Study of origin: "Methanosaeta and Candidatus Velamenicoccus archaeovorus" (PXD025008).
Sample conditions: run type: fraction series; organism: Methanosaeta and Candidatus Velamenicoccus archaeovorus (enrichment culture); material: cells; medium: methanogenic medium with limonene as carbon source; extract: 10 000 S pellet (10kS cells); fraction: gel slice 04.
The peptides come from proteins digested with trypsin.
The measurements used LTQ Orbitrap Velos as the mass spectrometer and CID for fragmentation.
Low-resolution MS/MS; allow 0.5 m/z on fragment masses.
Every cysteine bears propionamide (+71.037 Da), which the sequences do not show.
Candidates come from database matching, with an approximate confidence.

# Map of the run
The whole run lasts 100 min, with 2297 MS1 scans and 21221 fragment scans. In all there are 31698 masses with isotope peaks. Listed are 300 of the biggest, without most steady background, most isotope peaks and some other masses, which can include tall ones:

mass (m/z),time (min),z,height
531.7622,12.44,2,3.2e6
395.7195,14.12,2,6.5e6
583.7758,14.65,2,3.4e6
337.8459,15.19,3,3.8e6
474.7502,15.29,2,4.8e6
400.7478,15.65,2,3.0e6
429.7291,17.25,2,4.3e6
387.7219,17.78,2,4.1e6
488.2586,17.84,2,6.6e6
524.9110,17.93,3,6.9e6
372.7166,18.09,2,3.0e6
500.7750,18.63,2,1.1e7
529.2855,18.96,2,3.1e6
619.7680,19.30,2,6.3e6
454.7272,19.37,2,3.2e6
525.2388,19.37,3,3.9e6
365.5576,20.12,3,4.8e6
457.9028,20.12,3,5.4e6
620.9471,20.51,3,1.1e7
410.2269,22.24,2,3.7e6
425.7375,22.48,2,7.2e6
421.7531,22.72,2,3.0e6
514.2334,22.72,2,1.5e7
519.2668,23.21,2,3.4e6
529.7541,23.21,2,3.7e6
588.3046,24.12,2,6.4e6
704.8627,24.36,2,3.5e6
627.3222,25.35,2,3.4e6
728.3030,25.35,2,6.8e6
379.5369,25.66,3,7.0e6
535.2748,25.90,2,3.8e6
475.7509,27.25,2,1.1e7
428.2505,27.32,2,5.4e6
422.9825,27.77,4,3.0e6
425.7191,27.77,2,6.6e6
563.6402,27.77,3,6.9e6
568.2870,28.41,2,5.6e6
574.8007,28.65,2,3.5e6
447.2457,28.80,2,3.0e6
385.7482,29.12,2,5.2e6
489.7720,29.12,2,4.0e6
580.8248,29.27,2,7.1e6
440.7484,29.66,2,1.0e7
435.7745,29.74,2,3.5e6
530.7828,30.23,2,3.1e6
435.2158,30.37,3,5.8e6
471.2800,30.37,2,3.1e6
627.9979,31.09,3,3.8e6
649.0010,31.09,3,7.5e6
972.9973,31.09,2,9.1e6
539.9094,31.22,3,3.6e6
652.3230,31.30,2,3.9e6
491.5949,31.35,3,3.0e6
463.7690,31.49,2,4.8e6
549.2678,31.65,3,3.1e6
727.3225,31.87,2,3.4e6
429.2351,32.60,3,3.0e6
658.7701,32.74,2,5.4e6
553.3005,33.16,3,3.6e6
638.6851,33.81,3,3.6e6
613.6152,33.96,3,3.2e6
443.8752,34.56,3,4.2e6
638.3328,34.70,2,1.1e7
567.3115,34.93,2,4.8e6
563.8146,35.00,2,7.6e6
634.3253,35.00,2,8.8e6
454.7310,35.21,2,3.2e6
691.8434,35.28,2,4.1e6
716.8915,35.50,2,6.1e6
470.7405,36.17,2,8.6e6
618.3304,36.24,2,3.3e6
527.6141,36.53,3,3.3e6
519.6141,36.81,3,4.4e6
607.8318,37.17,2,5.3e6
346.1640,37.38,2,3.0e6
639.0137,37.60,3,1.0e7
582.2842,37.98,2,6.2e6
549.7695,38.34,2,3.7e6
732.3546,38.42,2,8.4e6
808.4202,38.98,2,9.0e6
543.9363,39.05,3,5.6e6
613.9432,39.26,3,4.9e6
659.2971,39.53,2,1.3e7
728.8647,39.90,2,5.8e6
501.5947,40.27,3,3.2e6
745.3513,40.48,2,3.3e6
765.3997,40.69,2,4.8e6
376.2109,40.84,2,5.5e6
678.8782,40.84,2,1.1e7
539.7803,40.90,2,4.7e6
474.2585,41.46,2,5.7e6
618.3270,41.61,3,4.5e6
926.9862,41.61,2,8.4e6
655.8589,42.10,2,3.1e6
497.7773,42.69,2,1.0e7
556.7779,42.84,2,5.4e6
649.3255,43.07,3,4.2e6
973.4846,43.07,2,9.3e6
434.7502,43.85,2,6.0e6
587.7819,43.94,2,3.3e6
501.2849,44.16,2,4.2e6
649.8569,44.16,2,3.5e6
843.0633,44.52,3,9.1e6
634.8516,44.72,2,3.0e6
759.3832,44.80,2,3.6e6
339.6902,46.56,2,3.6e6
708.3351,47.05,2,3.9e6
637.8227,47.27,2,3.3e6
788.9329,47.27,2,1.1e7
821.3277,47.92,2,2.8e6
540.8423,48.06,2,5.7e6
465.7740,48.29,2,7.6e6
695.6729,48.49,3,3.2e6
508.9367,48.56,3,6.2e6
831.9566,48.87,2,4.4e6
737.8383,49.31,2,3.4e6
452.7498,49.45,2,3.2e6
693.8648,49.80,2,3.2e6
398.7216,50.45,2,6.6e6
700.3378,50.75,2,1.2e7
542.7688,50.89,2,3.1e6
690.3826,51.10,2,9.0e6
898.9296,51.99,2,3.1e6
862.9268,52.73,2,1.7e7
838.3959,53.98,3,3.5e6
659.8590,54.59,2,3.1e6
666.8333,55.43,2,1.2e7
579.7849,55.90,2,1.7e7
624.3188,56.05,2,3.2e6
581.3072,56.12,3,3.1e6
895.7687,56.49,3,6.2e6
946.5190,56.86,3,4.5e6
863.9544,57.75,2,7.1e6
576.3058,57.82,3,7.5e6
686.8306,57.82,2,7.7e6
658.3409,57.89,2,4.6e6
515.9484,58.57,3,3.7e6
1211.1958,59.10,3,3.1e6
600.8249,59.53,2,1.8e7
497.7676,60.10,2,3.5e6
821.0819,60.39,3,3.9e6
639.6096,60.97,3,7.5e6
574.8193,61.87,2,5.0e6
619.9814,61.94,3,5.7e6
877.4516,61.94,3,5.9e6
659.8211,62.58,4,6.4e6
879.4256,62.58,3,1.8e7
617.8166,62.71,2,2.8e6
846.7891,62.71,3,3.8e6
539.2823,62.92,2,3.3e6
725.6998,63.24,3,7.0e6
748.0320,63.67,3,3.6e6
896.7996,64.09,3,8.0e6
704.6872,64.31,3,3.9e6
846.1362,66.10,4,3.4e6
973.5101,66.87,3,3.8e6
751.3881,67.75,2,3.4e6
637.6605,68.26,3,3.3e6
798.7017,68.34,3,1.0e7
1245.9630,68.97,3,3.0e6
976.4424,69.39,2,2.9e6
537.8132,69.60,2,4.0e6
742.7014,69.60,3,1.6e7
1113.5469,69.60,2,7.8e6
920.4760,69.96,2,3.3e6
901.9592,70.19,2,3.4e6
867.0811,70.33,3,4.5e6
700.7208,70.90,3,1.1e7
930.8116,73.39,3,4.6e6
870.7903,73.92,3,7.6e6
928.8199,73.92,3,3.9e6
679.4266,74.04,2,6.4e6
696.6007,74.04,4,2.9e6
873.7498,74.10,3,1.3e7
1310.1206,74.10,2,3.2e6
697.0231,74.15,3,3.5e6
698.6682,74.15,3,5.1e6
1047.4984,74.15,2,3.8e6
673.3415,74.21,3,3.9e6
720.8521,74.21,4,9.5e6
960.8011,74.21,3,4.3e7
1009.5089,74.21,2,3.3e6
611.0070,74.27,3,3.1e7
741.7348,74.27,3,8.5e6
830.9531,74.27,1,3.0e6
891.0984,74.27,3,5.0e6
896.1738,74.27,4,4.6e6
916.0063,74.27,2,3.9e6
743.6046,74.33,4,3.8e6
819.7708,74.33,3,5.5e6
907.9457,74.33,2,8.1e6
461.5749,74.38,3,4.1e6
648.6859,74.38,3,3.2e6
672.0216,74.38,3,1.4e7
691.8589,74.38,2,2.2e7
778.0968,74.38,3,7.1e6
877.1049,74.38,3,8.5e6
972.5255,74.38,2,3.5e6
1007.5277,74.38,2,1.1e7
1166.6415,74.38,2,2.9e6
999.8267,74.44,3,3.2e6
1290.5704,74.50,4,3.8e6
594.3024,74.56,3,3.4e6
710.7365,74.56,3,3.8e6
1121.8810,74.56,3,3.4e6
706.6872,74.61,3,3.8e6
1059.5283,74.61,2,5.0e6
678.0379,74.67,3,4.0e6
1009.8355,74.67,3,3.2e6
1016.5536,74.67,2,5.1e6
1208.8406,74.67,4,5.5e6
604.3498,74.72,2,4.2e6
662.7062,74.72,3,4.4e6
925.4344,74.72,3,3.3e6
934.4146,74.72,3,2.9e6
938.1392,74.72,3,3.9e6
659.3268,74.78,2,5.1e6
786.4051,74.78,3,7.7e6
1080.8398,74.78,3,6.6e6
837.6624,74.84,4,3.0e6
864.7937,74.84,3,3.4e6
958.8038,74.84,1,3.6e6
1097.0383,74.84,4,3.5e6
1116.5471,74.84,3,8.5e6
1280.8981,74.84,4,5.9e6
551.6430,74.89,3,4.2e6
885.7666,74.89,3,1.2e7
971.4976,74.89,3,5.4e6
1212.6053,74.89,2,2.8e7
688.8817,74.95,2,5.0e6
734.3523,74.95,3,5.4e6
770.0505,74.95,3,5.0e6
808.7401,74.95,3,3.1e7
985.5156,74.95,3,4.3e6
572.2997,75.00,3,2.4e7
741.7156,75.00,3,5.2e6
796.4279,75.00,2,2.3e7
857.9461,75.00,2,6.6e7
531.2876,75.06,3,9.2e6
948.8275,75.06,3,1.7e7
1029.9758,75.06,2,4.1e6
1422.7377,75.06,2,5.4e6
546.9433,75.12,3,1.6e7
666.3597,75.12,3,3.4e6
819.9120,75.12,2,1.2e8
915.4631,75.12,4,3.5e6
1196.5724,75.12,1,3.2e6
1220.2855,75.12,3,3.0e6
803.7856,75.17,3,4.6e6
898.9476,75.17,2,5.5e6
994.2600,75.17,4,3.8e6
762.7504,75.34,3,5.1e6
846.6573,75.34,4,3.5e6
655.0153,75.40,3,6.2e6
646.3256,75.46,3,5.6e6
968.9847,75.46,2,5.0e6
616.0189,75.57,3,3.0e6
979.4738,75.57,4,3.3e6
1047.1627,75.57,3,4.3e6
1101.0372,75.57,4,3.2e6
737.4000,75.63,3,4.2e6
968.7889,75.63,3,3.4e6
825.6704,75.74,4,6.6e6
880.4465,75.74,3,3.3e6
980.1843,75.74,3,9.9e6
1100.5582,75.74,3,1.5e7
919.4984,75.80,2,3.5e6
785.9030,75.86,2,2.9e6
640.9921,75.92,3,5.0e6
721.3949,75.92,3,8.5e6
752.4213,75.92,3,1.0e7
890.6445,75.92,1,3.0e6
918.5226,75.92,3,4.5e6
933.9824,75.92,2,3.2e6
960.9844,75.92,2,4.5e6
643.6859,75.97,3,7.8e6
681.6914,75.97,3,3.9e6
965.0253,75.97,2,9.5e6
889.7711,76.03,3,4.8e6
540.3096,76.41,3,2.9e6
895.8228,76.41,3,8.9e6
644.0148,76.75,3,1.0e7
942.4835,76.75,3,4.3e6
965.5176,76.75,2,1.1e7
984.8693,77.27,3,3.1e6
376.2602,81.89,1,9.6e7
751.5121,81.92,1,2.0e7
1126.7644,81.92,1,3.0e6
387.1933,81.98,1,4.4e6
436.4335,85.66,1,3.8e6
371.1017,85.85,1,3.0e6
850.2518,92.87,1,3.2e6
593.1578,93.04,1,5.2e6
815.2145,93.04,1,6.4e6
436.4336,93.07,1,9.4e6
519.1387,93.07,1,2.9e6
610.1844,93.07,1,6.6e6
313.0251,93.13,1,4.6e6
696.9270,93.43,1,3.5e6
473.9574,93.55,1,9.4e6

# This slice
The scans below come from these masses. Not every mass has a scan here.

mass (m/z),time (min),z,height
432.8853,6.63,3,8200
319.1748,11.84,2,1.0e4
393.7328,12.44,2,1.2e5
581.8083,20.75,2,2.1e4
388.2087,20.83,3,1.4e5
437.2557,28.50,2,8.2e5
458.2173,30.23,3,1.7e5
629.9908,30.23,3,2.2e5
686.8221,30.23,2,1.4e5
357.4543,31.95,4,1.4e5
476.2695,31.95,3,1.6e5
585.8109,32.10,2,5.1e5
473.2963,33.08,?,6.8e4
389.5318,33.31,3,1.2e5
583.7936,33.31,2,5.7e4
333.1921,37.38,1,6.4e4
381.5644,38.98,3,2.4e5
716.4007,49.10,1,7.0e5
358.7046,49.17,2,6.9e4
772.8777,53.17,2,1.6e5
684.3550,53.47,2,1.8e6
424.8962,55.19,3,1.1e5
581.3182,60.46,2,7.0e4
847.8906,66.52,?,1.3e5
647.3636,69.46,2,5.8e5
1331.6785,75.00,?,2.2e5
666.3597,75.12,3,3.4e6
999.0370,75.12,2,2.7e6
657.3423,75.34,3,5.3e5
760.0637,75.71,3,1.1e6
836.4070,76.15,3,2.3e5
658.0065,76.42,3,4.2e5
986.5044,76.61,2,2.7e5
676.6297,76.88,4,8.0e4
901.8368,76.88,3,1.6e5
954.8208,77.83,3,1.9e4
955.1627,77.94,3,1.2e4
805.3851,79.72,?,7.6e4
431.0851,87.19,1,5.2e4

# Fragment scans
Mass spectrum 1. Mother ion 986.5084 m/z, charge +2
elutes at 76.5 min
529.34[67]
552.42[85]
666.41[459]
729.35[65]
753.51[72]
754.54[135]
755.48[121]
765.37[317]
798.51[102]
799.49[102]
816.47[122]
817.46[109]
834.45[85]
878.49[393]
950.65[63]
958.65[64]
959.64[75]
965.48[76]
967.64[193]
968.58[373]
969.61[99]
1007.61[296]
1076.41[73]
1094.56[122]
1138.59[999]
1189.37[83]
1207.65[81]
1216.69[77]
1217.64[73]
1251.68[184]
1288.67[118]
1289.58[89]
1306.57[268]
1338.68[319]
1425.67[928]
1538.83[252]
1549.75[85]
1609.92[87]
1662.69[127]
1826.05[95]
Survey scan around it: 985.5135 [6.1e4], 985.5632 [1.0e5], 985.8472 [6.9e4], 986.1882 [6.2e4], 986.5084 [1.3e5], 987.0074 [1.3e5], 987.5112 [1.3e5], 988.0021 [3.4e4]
Assigned peaks: b5-18 at 529.34, y4 at 552.42, y5 at 666.41, y6 at 765.37, b8-18 at 816.47, b8 at 834.45, y7 at 878.49, b9 at 965.48, y8 at 1007.61, b10-18 at 1076.41, b10 at 1094.56, y9 at 1138.59, b11 at 1207.65, y10 at 1251.68, b12-18 at 1288.67, b12-18 isotope at 1289.58, b12 at 1306.57, y11 at 1338.68, y12 at 1425.67, y13 at 1538.83, b14 at 1549.75, y14 at 1609.92, b15 at 1662.69, b16 at 1826.05
Ranking:
#1 FNTAISSIMELVNELYK, probability 0.99

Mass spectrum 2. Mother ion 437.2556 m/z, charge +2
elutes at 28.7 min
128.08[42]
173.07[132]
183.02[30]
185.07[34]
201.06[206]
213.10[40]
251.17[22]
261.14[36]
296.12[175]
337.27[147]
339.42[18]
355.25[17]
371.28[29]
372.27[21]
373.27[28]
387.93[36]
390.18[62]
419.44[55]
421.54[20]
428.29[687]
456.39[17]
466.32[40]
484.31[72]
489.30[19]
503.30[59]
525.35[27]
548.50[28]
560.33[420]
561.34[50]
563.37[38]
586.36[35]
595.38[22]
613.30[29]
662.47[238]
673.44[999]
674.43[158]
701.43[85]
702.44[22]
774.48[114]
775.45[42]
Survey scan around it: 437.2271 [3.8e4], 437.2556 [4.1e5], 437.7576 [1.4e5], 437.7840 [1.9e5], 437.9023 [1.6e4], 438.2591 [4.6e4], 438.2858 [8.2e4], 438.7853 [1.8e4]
Assigned peaks: a2 at 173.07, b2 at 201.06, y2 at 261.14, b3-18 at 296.12, y6^2+ at 337.27, b4 at 371.28, y3-17 at 373.27, y3 at 390.18, precursor-18^2+ at 428.29, b5-18 at 466.32, b5 at 484.31, y4 at 503.30, y5 at 560.33, y5 isotope at 561.34, b6-18 at 595.38, b6 at 613.30, y6 at 673.44, y6 isotope at 674.43, y7 at 774.48, y7 isotope at 775.45
Ranking:
#1 VTLGLENK, probability 0.80
#2 VTLGIENK, probability 0.20
I/L variants: identical fragment masses.

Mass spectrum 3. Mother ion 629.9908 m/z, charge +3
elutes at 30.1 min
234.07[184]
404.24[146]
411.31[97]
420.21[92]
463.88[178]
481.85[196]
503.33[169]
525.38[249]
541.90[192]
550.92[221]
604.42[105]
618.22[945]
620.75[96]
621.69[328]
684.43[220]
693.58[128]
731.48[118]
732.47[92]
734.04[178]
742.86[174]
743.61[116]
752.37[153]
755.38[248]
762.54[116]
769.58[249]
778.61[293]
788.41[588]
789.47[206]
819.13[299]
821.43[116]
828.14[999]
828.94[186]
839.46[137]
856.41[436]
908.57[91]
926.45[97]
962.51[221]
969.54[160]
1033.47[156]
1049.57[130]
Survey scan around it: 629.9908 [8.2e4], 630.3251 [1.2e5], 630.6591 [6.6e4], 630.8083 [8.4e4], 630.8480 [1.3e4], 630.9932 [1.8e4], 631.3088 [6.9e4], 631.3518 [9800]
Assigned peaks: y2 at 234.07, y4 at 404.24, b8^2+ at 420.21, b9^2+ at 463.88, y9^2+ at 481.85, y5 at 503.33, y10^2+ at 525.38, b10-18^2+ at 541.90, b10^2+ at 550.92, y12^2+ at 604.42, b13-18^2+ at 684.43, b13^2+ at 693.58, y7 at 731.48, b14-18^2+ at 734.04, b14^2+ at 742.86, b15-18^2+ at 769.58, b15^2+ at 778.61, y8 at 788.41, y8 isotope at 789.47, b16-18^2+ at 819.13, b8-18 at 821.43, b16^2+ at 828.14, b8 at 839.46, b9 at 926.45, y9 at 962.51, y10 at 1049.57
Ranking:
#1 EQRPVASASCGDIVAVSK, probability 0.99

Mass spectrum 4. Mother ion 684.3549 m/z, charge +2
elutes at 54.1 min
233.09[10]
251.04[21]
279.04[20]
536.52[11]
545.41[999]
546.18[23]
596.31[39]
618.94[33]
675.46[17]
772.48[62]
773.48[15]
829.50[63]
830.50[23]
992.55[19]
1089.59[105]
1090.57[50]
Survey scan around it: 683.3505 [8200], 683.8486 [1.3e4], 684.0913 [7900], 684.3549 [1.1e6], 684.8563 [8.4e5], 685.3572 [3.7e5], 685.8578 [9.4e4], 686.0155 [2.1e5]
Assigned peaks: no ion series assigned
Ranking: unassigned

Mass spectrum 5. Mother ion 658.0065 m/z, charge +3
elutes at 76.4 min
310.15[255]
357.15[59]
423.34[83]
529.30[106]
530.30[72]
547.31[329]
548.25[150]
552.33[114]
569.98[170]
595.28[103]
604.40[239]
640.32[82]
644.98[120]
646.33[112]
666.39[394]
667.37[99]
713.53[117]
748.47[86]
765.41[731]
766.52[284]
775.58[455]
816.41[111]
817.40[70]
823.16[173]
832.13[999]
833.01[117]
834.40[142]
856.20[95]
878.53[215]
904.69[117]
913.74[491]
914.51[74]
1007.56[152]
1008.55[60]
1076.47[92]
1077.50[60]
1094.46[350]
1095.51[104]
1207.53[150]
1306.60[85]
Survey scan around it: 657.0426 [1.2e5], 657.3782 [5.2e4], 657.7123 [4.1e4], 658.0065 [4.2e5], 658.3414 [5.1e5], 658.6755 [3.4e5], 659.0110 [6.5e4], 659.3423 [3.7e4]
The same neutral mass as scan 1, in a different charge state and at about the same time. The peaks in common include scan 1's b10, b11, b12, y4, y5, y6, y7 and y8.
Assigned peaks: y2 at 310.15, y3 at 423.34, b5-18 at 529.30, b5 at 547.31, b5 isotope at 548.25, y4 at 552.33, y9^2+ at 569.98, b11-18^2+ at 595.28, b11^2+ at 604.40, b12-18^2+ at 644.98, y5 at 666.39, y5 isotope at 667.37, y12^2+ at 713.53, y6-17 at 748.47, y6 at 765.41, y6 isotope at 766.52, b14^2+ at 775.58, b8-18 at 816.41, b15-18^2+ at 823.16, b15^2+ at 832.13, b8 at 834.40, y15^2+ at 856.20, y7 at 878.53, b16-18^2+ or y16-17^2+ at 904.69, b16^2+ at 913.74, y8 at 1007.56, y8 isotope at 1008.55, b10-18 at 1076.47, b10 at 1094.46, b10 isotope at 1095.51, b11 at 1207.53, b12 at 1306.60
Ranking:
#1 FNTAISSIMELVNELYK, probability 0.99

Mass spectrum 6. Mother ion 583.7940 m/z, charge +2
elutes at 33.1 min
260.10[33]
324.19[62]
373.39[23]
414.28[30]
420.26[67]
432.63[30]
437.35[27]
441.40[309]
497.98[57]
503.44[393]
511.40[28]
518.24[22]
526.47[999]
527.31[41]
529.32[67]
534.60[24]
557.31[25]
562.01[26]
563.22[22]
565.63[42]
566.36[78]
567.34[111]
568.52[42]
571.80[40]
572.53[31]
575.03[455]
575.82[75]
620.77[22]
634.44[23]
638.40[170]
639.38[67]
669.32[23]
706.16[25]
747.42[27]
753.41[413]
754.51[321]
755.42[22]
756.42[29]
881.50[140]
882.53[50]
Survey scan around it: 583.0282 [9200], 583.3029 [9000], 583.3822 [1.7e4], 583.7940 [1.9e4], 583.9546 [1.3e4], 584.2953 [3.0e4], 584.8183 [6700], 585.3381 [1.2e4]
Assigned peaks: b4 at 414.28, y4 at 420.26, y8^2+ at 441.40, b5-18 at 511.40, y10^2+ at 526.47, b5 at 529.32, y5 at 567.34, y5 isotope at 568.52, precursor-18^2+ at 575.03, y6 at 638.40, y6 isotope at 639.38, b7 at 747.42, y7 at 753.41, y8 at 881.50, y8 isotope at 882.53
Ranking:
#1 DGIKDAFSTGR, probability 0.99

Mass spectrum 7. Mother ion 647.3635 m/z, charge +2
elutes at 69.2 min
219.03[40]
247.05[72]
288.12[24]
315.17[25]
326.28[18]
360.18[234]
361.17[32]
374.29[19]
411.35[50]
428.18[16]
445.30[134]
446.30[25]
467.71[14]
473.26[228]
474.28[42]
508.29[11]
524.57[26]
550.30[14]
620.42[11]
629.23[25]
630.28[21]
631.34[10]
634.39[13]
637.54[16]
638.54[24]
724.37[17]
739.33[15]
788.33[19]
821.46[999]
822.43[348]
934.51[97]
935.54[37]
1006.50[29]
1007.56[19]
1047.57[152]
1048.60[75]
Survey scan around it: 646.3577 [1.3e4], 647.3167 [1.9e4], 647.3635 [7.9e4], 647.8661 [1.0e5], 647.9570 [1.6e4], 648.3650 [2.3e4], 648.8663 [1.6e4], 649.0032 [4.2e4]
Assigned peaks: a2 at 219.03, b2 at 247.05, y2 at 288.12, b3 at 360.18, b3 isotope at 361.17, y7^2+ at 411.35, a4 at 445.30, b4 at 473.26, b4 isotope at 474.28, y4 at 550.30, precursor-18^2+ at 638.54, y7 at 821.46, y7 isotope at 822.43, y8 at 934.51, y8 isotope at 935.54, b9 at 1006.50, b9 isotope at 1007.56, y9 at 1047.57, y9 isotope at 1048.60
Ranking:
#1 FVLLPSSFDIR, probability 0.99

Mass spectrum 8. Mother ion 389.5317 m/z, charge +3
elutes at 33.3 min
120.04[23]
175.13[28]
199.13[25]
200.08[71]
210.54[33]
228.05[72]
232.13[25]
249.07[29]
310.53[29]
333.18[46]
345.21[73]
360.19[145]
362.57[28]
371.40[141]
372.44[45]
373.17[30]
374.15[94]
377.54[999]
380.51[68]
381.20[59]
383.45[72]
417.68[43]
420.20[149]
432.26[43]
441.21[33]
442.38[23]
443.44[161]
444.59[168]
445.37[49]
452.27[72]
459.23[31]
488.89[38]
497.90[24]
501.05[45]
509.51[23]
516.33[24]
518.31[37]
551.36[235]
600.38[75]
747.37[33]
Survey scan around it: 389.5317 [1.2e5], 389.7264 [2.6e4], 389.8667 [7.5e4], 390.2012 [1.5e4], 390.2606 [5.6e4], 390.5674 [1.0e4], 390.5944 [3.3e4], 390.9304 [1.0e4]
The same neutral mass as scan 6, at another charge and at about the same time. Shared peaks include that scan's b7, y4 and y8^2+.
Assigned peaks: immonium F at 120.04, y1 at 175.13, y2 at 232.13, y3 at 333.18, b7^2+ at 374.15, y7^2+ at 377.54, b8^2+ at 417.68, y4 at 420.20, y8^2+ at 441.21, y9^2+ at 497.90, b6 at 600.38, b7 at 747.37
Ranking:
#1 DGIKDAFSTGR, probability 0.99

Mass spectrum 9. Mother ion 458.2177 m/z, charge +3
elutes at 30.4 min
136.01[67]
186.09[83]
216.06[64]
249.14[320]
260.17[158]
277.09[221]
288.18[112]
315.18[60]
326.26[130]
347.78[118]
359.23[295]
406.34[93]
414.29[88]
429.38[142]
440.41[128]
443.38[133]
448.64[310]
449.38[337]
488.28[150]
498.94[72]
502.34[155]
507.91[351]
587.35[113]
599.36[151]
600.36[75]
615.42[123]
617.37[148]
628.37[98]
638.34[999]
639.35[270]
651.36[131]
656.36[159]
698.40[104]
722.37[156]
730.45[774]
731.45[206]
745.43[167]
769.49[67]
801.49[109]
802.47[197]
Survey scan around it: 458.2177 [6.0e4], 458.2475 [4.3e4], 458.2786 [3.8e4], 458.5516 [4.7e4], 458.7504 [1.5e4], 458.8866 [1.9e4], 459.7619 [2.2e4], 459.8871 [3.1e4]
Assigned peaks: immonium Y at 136.01, a2 at 216.06, y5^2+ at 326.26, y3 at 359.23, b7^2+ at 443.38, y4 at 488.28, b8-18^2+ at 498.94, b8^2+ at 507.91, y5 at 651.36, b6 at 722.37
Ranking:
#1 DKLDSYYEPSR, probability 0.90

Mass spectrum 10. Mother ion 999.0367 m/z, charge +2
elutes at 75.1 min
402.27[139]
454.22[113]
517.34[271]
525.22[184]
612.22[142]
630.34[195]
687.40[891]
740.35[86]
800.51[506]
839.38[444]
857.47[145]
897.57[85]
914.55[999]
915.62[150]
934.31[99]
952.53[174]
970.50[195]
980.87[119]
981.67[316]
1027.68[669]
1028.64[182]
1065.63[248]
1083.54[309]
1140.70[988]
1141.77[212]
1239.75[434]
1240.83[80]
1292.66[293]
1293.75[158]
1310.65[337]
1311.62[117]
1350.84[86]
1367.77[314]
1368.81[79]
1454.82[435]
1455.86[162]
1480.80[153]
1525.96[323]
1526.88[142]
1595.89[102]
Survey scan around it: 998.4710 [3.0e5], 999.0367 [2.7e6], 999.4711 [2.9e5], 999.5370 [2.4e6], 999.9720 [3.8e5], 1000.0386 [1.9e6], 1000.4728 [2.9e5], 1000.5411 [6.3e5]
Assigned peaks: y3 at 402.27, b5-18 at 454.22, y4 at 517.34, b6-18 at 525.22, b7-18 at 612.22, y5 or b7 at 630.34, y6 at 687.40, b8-18 at 740.35, y7 at 800.51, b9-18 at 839.38, b9 at 857.47, y8 at 914.55, y8 isotope at 915.62, b10-18 at 952.53, b10 at 970.50, y9 at 1027.68, y9 isotope at 1028.64, b11-18 at 1065.63, b11 at 1083.54, y10 at 1140.70, y10 isotope at 1141.77, y11 at 1239.75, y11 isotope at 1240.83, b13-18 at 1292.66, b13-18 isotope at 1293.75, b13 at 1310.65, b13 isotope at 1311.62, y12-17 at 1350.84, y12 at 1367.77, y12 isotope at 1368.81, y13 at 1454.82, y13 isotope at 1455.86, b15 at 1480.80, y14 at 1525.96, y14 isotope at 1526.88, b16 at 1595.89
Ranking:
#1 EGEGVASQVLLNLGLDLNR, probability 0.99

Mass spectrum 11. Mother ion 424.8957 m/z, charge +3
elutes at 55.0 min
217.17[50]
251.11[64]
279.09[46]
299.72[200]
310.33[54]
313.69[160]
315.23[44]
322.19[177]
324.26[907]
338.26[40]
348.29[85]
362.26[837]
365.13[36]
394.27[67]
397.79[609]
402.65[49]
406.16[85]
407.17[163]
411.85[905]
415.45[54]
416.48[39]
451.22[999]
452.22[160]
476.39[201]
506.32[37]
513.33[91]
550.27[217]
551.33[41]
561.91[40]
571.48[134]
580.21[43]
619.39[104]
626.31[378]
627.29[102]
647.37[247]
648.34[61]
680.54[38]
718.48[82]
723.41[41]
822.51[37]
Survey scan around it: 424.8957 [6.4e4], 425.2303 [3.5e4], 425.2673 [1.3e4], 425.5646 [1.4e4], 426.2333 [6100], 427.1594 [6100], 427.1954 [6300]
Assigned peaks: b5^2+ at 313.69, y5-18^2+ at 315.23, y2 at 322.19, y5^2+ at 324.26, a3 at 338.26, b6^2+ at 362.26, y6^2+ at 397.79, b7^2+ at 411.85, y3 at 451.22, y3 isotope at 452.22, b8^2+ at 476.39, y4 at 550.27, y4 isotope at 551.33, y9-18^2+ at 571.48, y9^2+ at 580.21, b5 at 626.31, b5 isotope at 627.29, y5 at 647.37, y5 isotope at 648.34, b6 at 723.41, b7 at 822.51
Ranking:
#1 LDHIFPVEFR, probability 0.99

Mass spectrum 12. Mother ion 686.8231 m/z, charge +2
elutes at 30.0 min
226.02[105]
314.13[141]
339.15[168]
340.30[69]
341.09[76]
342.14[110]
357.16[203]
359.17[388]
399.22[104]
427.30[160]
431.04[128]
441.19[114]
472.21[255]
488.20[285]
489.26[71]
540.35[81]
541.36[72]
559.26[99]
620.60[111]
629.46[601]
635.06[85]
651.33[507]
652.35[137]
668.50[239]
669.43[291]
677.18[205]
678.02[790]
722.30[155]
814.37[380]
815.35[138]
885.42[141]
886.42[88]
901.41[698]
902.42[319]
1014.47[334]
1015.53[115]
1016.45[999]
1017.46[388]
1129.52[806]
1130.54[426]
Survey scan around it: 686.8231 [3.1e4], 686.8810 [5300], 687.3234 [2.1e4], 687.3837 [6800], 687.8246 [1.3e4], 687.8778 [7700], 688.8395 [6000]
The same neutral mass as scan 9, at another charge and at about the same time. Recurring here: that scan's b6, y3, y4 and y5.
Assigned peaks: b2-18 at 226.02, b3-18 at 339.15, y3-18 at 341.09, y3-17 at 342.14, b3 at 357.16, y3 at 359.17, b4 at 472.21, y4 at 488.20, y4 isotope at 489.26, b5 at 559.26, y10^2+ at 629.46, y5 at 651.33, y5 isotope at 652.35, precursor-18^2+ at 678.02, b6 at 722.30, y6 at 814.37, y6 isotope at 815.35, b7 at 885.42, b7 isotope at 886.42, y7 at 901.41, y7 isotope at 902.42, b8 at 1014.47, b8 isotope at 1015.53, y8 at 1016.45, y8 isotope at 1017.46, y9 at 1129.52, y9 isotope at 1130.54
Ranking:
#1 DKLDSYYEPSR, probability 0.99

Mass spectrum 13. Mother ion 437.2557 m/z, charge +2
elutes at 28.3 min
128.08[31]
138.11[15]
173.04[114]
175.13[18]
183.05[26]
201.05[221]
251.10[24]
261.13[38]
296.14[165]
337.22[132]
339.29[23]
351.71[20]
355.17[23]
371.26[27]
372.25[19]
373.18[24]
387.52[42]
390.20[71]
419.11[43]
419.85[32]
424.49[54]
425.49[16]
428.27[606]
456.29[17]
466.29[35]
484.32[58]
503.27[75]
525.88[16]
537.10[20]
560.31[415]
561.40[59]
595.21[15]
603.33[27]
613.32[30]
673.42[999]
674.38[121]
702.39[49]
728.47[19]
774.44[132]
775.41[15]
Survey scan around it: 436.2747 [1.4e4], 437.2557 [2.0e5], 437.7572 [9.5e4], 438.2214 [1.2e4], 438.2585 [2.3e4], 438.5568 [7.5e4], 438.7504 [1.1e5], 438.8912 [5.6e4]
Assigned peaks: a2 at 173.04, b2-18 at 183.05, b2 at 201.05, y2 at 261.13, b3-18 at 296.14, y6^2+ at 337.22, b4 at 371.26, y3-17 at 373.18, y3 at 390.20, precursor-18^2+ at 428.27, b5-18 at 466.29, b5 at 484.32, y4 at 503.27, y5 at 560.31, y5 isotope at 561.40, b6 at 613.32, y6 at 673.42, y6 isotope at 674.38, y7 at 774.44, y7 isotope at 775.41
Ranking:
#1 VTLGLENK, probability 0.80
#2 VTLGIENK, probability 0.20
I/L variants: identical fragment masses.

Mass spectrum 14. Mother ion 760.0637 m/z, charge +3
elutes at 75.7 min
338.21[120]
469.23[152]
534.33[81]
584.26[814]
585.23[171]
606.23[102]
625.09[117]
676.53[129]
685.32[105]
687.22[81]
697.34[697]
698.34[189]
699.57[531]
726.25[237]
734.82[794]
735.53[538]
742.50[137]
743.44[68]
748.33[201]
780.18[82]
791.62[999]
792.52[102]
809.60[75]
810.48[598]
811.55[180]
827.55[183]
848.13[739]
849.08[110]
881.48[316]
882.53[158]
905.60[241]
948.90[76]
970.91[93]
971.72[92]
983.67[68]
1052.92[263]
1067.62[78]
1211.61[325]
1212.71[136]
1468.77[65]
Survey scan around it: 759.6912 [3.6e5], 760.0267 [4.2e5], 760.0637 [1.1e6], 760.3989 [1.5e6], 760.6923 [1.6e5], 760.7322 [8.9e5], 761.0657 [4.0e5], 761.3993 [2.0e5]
Assigned peaks: y2 at 338.21, y3 at 469.23, y8^2+ at 534.33, y4 at 584.26, y4 isotope at 585.23, b12^2+ at 606.23, y5 at 697.34, y5 isotope at 698.34, b13^2+ at 699.57, b14^2+ at 734.82, b15^2+ at 791.62, b8-18 at 809.60, y6 at 810.48, y6 isotope at 811.55, y14^2+ or b8 at 827.55, b16^2+ at 848.13, y7 at 881.48, y7 isotope at 882.53, b17^2+ at 905.60, y16^2+ at 948.90, b18^2+ at 970.91, a10 at 983.67, b19^2+ at 1052.92, y8 at 1067.62, b12 at 1211.61, b12 isotope at 1212.71, b14 at 1468.77
Ranking:
#1 LLGVLETTPSEAWALLDMYR, probability 0.99

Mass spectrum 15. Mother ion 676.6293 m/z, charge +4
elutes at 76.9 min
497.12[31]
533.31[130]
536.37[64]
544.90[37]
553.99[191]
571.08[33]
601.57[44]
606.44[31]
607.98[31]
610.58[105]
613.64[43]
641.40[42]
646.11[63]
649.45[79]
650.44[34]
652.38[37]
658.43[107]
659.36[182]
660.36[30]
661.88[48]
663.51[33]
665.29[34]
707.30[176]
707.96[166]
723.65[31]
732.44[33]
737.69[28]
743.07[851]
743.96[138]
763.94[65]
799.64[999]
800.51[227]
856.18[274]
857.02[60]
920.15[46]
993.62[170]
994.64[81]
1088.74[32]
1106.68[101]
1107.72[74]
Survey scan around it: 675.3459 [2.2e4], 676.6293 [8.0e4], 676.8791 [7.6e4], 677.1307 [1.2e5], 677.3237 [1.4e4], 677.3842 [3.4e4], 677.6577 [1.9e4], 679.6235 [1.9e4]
Assigned peaks: b5 at 536.37, b10^2+ at 553.99, b11^2+ at 610.58, b6 at 649.45, b6 isotope at 650.44, y13^2+ at 707.30, b7-18 at 732.44, y14^2+ at 743.07, y15^2+ at 799.64, b16^2+ or y16^2+ at 856.18, y17^2+ at 920.15, b9 or y9 at 993.62, b10 at 1106.68, b10 isotope at 1107.72
Ranking:
#1 IPVIILTDQLLADSFAAIDALHPEK, probability 0.90

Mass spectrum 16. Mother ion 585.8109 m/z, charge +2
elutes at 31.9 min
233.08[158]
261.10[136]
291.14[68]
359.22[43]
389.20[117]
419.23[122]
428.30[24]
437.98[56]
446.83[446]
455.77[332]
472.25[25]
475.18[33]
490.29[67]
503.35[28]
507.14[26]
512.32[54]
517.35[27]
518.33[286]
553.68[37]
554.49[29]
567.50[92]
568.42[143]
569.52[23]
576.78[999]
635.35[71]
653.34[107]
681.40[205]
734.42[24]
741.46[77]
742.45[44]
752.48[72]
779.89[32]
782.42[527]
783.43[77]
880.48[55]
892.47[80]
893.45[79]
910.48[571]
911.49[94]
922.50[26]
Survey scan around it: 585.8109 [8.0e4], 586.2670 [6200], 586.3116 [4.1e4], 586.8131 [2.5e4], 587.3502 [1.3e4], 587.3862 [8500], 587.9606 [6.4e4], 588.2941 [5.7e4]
Assigned peaks: a2 at 233.08, b2 at 261.10, y3 at 291.14, b3 at 389.20, y4 at 419.23, y8-18^2+ at 446.83, y8^2+ at 455.77, b4-18 at 472.25, b4 at 490.29, y9^2+ at 512.32, y5 at 518.33, precursor-18^2+ at 576.78, b5-18 at 635.35, b5 at 653.34, y6 at 681.40, b6-18 at 734.42, b6 at 752.48, y7 at 782.42, y7 isotope at 783.43, b7 at 880.48, y8-18 at 892.47, y8 at 910.48, y8 isotope at 911.49
Ranking:
#1 FLQTYVQSGK, probability 0.99

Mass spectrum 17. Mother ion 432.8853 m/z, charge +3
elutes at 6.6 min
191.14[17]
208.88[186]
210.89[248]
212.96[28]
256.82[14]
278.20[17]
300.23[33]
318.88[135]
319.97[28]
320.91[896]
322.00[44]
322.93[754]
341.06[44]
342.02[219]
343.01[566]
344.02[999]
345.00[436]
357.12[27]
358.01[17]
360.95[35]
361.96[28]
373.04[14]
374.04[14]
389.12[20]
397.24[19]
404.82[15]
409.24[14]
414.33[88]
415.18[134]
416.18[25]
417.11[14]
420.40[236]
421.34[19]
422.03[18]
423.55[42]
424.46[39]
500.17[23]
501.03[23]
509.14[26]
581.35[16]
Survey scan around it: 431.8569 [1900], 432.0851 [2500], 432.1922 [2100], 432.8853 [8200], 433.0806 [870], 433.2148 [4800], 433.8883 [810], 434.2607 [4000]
Assigned peaks: no ion series assigned
Ranking: unassigned

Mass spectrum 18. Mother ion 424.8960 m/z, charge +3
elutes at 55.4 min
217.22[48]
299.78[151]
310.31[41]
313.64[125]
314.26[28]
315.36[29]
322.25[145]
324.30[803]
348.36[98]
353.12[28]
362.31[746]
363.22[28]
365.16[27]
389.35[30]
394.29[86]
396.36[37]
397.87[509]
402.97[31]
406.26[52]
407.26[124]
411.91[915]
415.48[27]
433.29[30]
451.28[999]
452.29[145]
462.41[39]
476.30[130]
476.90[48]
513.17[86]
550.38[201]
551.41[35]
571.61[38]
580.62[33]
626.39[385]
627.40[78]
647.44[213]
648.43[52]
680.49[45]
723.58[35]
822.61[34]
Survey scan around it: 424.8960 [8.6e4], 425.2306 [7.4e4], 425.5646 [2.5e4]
The same precursor as scan 11 and at about the same time. The peaks in common include that scan's b7^2+, b8^2+, y2, y3, y4, y5, y5^2+ and y6^2+.
Assigned peaks: b5^2+ at 313.64, y2 at 322.25, y5^2+ at 324.30, b6^2+ at 362.31, y6^2+ at 397.87, b7^2+ at 411.91, y3-18 at 433.29, y3 at 451.28, y3 isotope at 452.29, b8^2+ at 476.30, y4 at 550.38, y4 isotope at 551.41, b5 at 626.39, b5 isotope at 627.40, y5 at 647.44, y5 isotope at 648.43, b6 at 723.58, b7 at 822.61
Ranking:
#1 LDHIFPVEFR, probability 0.99

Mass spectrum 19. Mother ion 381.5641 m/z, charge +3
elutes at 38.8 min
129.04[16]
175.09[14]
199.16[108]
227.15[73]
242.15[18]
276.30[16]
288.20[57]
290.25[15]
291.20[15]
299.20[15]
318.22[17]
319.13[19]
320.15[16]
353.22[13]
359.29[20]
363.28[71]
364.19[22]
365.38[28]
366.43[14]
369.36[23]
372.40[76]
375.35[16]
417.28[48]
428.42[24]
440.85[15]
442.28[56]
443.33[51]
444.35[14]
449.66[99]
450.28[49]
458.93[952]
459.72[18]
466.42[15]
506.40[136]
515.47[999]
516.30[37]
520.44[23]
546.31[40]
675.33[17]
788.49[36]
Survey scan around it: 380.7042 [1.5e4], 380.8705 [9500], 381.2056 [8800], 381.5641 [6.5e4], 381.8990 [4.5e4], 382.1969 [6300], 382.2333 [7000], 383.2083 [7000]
Assigned peaks: a2 at 199.16, b2 at 227.15, y2 at 288.20, y3 at 417.28, b7^2+ at 428.42, y7-18^2+ at 449.66, y7^2+ at 458.93, y8-18^2+ at 506.40, y8^2+ at 515.47, y4 at 546.31, y5 at 675.33, y6 at 788.49
Ranking:
#1 LLKIEEELR, probability 0.99

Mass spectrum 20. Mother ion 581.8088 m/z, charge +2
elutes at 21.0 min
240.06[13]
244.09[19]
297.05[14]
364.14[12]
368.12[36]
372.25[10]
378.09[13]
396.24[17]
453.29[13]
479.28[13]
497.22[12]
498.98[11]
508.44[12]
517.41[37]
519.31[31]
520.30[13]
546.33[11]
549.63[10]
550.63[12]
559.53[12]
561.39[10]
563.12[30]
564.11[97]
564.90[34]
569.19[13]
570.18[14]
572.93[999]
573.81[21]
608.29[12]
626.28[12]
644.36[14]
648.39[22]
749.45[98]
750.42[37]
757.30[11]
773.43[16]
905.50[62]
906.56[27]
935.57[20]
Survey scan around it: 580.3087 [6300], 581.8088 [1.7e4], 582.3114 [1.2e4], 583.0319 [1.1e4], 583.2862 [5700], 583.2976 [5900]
Assigned peaks: y9^2+ at 517.41, y4 at 519.31, y4 isotope at 520.30, precursor-18^2+ at 572.93, y5 at 648.39, y6 at 749.45, y6 isotope at 750.42, y8 at 905.50, y8 isotope at 906.56
Ranking:
#1 EQGVTEFKPK, probability 0.99

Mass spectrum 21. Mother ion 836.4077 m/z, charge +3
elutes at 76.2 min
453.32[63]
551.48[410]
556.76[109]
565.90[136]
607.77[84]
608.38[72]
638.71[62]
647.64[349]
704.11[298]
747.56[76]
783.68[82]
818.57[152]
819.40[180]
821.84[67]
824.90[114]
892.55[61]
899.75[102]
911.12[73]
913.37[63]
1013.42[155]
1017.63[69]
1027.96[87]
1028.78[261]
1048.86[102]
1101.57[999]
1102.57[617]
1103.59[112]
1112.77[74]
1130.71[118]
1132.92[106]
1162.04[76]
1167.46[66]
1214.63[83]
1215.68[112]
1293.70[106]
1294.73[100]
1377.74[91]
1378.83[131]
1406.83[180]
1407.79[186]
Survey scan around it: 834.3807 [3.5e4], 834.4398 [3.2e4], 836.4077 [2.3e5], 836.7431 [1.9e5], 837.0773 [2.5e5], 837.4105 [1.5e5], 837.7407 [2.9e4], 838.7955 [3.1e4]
Assigned peaks: y3 at 453.32, y9^2+ at 551.48, b10^2+ at 565.90, y10^2+ at 607.77, b11^2+ at 647.64, b12^2+ at 704.11, b15^2+ at 899.75, b9 at 1017.63, b18^2+ at 1027.96, y9 at 1101.57, y9 isotope at 1102.57, b10-18 at 1112.77, b10 at 1130.71, b20^2+ at 1167.46, y10 at 1214.63, b11 at 1293.70, b11 isotope at 1294.73, y11 at 1377.74, b12 at 1406.83, b12 isotope at 1407.79
Ranking:
#1 NFAQNIVETLYLPYMDAAFMR, probability 0.90

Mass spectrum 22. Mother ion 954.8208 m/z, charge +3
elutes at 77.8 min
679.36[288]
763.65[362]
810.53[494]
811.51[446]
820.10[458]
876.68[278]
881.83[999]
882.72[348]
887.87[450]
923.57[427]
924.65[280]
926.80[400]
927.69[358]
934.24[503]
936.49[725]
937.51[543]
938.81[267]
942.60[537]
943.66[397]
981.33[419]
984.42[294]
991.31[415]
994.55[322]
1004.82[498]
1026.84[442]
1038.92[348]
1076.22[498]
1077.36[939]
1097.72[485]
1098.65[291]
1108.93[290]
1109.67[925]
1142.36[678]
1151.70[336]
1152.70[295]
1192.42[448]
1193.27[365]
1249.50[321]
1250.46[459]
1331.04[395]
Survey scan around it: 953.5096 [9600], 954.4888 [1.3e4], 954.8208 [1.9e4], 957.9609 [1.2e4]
Assigned peaks: y14^2+ at 763.65, y15^2+ at 820.10, y16^2+ at 876.68, y17^2+ at 926.80, y18^2+ or b9-17 at 991.31, y19^2+ at 1026.84, y20^2+ at 1077.36, y23^2+ at 1249.50, y11 at 1250.46, y24^2+ at 1331.04
Ranking:
#1 VTYNTETAQTIISGMGQLHLEIAVDR at M+2, probability 0.30
#2 VTYN(deam)TETAQTIISGMGQLHLEIAVDR at M+1, probability 0.25
#3 VTYNTETAQ(deam)TIISGMGQLHLEIAVDR at M+1, probability 0.25
#4 VTYNTETAQTIISGMGQ(deam)LHLEIAVDR at M+1, probability 0.05
The extra dalton could be deamidation or an isotope peak.

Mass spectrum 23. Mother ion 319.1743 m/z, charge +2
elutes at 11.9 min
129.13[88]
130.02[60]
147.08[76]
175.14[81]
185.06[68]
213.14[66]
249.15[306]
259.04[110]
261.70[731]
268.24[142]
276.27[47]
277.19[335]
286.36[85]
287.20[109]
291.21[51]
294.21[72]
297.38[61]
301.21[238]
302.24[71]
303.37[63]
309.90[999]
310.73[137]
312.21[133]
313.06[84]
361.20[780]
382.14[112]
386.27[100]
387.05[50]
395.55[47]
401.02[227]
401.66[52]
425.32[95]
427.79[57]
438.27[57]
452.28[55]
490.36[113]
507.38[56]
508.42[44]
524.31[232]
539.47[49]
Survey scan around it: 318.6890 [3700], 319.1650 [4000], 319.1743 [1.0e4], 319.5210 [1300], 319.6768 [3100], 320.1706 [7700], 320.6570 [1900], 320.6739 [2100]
Assigned peaks: no ion series assigned
Ranking: no reliable match

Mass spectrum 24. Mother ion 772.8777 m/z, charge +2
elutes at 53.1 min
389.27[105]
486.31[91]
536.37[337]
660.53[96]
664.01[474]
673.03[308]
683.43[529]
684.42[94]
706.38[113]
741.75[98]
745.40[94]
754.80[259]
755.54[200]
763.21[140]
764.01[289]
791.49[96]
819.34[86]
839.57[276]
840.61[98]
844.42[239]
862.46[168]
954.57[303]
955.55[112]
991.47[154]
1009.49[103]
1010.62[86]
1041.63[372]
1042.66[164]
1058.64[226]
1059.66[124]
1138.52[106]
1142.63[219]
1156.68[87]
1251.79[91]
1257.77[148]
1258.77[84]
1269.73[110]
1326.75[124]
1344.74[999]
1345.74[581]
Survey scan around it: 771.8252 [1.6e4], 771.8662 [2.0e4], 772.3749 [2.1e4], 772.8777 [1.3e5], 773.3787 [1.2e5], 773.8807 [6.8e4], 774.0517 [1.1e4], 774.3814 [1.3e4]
Assigned peaks: y3 at 389.27, b5-18 at 486.31, y4 at 536.37, y12-18^2+ at 664.01, y12^2+ at 673.03, y5 at 683.43, y5 isotope at 684.42, b7 at 706.38, b8-18 at 745.40, precursor-18^2+ at 764.01, y7 at 839.57, y7 isotope at 840.61, b9-18 at 844.42, b9 at 862.46, y8 at 954.57, y8 isotope at 955.55, b10-18 at 991.47, b10 at 1009.49, y9 at 1041.63, y9 isotope at 1042.66, b11-18 at 1138.52, y10 at 1142.63, b11 at 1156.68, y11 at 1257.77, y11 isotope at 1258.77, b12 at 1269.73, y12-18 at 1326.75, y12 at 1344.74, y12 isotope at 1345.74
Ranking:
#1 TVSDTSDGVFFIEK, probability 0.99

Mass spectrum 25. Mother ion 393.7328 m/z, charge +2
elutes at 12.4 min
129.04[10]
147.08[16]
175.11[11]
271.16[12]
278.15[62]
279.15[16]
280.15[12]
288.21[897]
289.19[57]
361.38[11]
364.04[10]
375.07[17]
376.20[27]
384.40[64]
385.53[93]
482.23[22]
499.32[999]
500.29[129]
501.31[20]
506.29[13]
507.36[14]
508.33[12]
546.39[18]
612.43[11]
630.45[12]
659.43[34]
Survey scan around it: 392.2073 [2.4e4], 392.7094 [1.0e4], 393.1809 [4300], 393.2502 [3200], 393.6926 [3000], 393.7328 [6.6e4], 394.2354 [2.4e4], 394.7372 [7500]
Assigned peaks: y2 at 288.21, b4 at 384.40, b5-17 at 482.23, b5 at 499.32
Ranking:
#1 RIGGDLR, probability 0.98

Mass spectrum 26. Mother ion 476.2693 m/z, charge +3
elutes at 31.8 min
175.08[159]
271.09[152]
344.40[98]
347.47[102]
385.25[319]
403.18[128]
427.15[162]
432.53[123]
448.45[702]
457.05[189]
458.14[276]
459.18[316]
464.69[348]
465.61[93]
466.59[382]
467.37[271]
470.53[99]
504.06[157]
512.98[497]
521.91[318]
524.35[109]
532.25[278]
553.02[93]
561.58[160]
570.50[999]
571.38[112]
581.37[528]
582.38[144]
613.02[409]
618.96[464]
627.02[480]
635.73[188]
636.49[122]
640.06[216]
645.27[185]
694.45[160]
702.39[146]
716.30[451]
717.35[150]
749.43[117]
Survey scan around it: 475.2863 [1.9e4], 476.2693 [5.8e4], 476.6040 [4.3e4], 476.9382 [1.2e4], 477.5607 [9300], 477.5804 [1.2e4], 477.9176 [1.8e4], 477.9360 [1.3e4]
Assigned peaks: y1 at 175.08, y3 at 385.25, b3 at 403.18, y8^2+ at 448.45, precursor-18^3+ at 470.53, y9^2+ at 512.98, b9^2+ at 521.91, y4-17 at 524.35, b4 at 532.25, y10^2+ or b10^2+ at 570.50, y5-17 at 581.37, y5-17 isotope at 582.38, b11^2+ at 627.02, b5 at 645.27, y6-17 at 694.45, b6 at 716.30, b6 isotope at 717.35
Ranking:
#1 MRDELALGRPLR, probability 0.99

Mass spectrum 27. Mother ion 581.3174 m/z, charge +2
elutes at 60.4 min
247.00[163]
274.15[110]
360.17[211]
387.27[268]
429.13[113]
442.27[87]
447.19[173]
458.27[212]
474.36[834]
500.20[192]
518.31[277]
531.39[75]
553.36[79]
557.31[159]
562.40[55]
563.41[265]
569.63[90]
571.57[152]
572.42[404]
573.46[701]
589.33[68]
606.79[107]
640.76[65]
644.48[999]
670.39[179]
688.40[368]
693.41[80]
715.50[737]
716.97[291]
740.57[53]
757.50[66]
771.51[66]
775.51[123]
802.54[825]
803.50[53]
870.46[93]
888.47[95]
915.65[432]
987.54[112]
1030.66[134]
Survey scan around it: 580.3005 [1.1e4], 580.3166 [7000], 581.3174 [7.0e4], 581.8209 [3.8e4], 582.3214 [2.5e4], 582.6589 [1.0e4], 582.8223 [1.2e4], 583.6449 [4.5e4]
Assigned peaks: b2 at 247.00, y2 at 274.15, b3 at 360.17, y3 at 387.27, b4-18 at 429.13, b4 at 447.19, y9^2+ at 458.27, y4 at 474.36, b5-18 at 500.20, b5 at 518.31, precursor-18^2+ at 572.42, y5 at 573.46, b6 at 589.33, y6 at 644.48, b7-18 at 670.39, b7 at 688.40, y7 at 715.50, b8-18 at 757.50, b8 at 775.51, y8 at 802.54, y8 isotope at 803.50, b9-18 at 870.46, b9 at 888.47, y9 at 915.65, b10 at 987.54, y10 at 1030.66
Ranking:
#1 MDLSAAVSLVR, probability 0.99

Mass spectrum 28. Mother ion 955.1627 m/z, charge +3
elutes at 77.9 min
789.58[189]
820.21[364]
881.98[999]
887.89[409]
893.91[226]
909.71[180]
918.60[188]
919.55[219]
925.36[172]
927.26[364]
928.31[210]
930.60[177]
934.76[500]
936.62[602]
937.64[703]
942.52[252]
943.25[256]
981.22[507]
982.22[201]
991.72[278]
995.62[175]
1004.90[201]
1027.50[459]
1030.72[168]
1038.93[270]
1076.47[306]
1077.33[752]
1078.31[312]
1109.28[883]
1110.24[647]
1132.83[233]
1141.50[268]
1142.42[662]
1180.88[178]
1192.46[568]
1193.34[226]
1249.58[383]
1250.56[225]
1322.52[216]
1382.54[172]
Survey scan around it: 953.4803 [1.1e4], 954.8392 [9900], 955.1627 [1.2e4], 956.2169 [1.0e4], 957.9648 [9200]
Assigned peaks: y15^2+ at 820.21, y17^2+ at 927.26, y20^2+ at 1077.33, y21^2+ at 1141.50, y22^2+ at 1192.46, y23^2+ at 1249.58
Ranking:
#1 VTYNTETAQTIISGMGQLHLEIAVDR at M+3, probability 0.50
#2 VTYNTETAQ(deam)TIISGMGQLHLEIAVDR at M+2, probability 0.05
#3 something else, probability 0.45
The extra dalton could be deamidation or an isotope peak.

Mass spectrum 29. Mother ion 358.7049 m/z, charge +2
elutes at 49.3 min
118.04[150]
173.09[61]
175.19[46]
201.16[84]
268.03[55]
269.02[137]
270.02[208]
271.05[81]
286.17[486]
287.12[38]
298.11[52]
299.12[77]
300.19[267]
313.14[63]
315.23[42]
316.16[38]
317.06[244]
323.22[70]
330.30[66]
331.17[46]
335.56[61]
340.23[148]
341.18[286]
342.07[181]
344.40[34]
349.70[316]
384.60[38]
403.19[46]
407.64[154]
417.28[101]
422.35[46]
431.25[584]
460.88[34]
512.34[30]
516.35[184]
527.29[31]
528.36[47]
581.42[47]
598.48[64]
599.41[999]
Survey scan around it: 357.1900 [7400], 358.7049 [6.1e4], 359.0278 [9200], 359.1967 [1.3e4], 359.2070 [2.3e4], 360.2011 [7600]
Assigned peaks: y1 at 118.04, a2 at 173.09, b2 at 201.16, y3 at 286.17, b3 at 300.19, precursor-18^2+ at 349.70, y4 at 417.28, b4 at 431.25, y5 at 516.35, b5 at 528.36, b6-18 at 581.42, b6 at 599.41
Ranking:
#1 SLVMPAV, probability 0.99

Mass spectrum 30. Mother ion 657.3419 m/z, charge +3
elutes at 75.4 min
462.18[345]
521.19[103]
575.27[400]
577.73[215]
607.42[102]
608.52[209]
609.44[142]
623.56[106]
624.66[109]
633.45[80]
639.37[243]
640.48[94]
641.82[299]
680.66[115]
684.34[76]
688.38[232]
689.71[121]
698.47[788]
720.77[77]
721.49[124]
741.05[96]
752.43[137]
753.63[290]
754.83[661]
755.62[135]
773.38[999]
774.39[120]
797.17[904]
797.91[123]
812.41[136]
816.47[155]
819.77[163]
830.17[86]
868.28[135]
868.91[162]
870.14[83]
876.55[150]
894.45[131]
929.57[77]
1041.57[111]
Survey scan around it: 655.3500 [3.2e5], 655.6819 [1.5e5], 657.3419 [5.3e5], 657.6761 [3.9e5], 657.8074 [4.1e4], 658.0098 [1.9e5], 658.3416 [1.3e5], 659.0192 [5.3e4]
Assigned peaks: y4 at 462.18, b9^2+ at 521.19, y5 at 575.27, b10^2+ at 577.73, b11^2+ at 641.82, y6 at 688.38, b12^2+ at 698.47, b13^2+ at 754.83, b14^2+ at 812.41, y7 at 816.47, b8 at 894.45, y8 at 929.57, b9 at 1041.57
Ranking:
#1 AHPEVFNVFLQILDDGR, probability 0.99

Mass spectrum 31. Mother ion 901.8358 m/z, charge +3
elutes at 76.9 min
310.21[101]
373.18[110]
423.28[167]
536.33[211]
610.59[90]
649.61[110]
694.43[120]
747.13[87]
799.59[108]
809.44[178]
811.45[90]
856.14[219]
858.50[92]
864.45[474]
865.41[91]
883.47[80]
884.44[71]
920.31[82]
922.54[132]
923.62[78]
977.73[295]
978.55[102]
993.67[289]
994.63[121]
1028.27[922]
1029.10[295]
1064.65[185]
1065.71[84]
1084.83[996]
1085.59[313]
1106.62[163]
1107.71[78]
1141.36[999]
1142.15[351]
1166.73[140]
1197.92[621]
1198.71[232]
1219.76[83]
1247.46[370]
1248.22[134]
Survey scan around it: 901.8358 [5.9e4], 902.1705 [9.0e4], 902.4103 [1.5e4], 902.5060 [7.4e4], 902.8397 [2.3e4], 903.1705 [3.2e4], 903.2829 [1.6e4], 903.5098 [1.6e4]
The same neutral mass as scan 15, at another charge and at about the same time. Shared peaks include that scan's b5, b6, b10, b11^2+, y15^2+ and y17^2+.
Assigned peaks: b3 at 310.21, y3 at 373.18, b4 at 423.28, b5 at 536.33, b11^2+ at 610.59, b6 at 649.61, y6 at 694.43, b14^2+ at 747.13, y15^2+ at 799.59, y7 at 809.44, b15-18^2+ at 811.45, y16^2+ or b16^2+ at 856.14, y24^3+ at 864.45, y17^2+ at 920.31, y8 at 922.54, y8 isotope at 923.62, y18^2+ at 977.73, y9 or b9 at 993.67, y19^2+ at 1028.27, y10 at 1064.65, y10 isotope at 1065.71, y20^2+ at 1084.83, b10 at 1106.62, b10 isotope at 1107.71, y21^2+ at 1141.36, y22^2+ at 1197.92, b11 at 1219.76, y23^2+ at 1247.46
Ranking:
#1 IPVIILTDQLLADSFAAIDALHPEK, probability 0.99

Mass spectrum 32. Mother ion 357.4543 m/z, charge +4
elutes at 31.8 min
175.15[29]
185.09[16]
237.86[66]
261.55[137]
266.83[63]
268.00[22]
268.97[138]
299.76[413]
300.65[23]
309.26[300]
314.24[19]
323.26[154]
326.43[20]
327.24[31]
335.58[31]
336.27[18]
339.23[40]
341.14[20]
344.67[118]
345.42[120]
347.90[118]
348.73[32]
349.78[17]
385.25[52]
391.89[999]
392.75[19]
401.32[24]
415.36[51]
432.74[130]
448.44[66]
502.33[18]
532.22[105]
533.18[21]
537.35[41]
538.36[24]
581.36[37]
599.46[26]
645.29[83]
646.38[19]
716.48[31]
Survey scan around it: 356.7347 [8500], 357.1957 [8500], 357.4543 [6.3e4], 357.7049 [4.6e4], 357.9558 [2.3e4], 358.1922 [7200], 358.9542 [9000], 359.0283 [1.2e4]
Same neutral mass as scan 26, at another charge and at about the same time. The peaks in common include scan 26's b4, b5, b6, y1, y3 and y8^2+.
Assigned peaks: y1 at 175.15, y7^3+ at 261.55, y5^2+ at 299.76, b5^2+ at 323.26, y3 at 385.25, y7^2+ at 391.89, b7^2+ at 415.36, y11^3+ at 432.74, y8^2+ at 448.44, b4 at 532.22, b4 isotope at 533.18, y5-17 at 581.36, b5 at 645.29, b5 isotope at 646.38, b6 at 716.48
Ranking:
#1 MRDELALGRPLR, probability 0.99

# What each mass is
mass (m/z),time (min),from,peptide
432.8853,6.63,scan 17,unknown
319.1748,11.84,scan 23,unknown
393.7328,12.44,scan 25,RIGGDLR
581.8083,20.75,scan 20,EQGVTEFKPK
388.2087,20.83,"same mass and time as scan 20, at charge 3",EQGVTEFKPK
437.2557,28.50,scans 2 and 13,VTLGLENK (I or L uncertain)
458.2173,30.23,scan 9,DKLDSYYEPSR
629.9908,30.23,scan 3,EQRPVASASCGDIVAVSK
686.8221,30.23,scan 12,DKLDSYYEPSR
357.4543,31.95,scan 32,MRDELALGRPLR
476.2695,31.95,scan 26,MRDELALGRPLR
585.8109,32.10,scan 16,FLQTYVQSGK
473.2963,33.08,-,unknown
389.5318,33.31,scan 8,DGIKDAFSTGR
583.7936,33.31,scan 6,DGIKDAFSTGR
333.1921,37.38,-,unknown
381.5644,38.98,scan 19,LLKIEEELR
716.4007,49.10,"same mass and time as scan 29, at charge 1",SLVMPAV
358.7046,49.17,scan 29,SLVMPAV
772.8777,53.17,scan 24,TVSDTSDGVFFIEK
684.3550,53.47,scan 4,unknown
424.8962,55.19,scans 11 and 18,LDHIFPVEFR
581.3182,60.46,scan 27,MDLSAAVSLVR
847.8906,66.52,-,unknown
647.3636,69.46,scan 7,FVLLPSSFDIR
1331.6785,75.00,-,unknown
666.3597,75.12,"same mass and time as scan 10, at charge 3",EGEGVASQVLLNLGLDLNR
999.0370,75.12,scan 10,EGEGVASQVLLNLGLDLNR
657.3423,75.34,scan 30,AHPEVFNVFLQILDDGR
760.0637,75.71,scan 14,LLGVLETTPSEAWALLDMYR
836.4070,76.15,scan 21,NFAQNIVETLYLPYMDAAFMR
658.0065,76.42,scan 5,FNTAISSIMELVNELYK
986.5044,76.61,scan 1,FNTAISSIMELVNELYK
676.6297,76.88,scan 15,IPVIILTDQLLADSFAAIDALHPEK
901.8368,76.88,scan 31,IPVIILTDQLLADSFAAIDALHPEK
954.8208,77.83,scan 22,VTYNTETAQTIISGMGQLHLEIAVDR at M+2 (uncertain)
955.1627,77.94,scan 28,VTYNTETAQTIISGMGQLHLEIAVDR at M+3 (uncertain)
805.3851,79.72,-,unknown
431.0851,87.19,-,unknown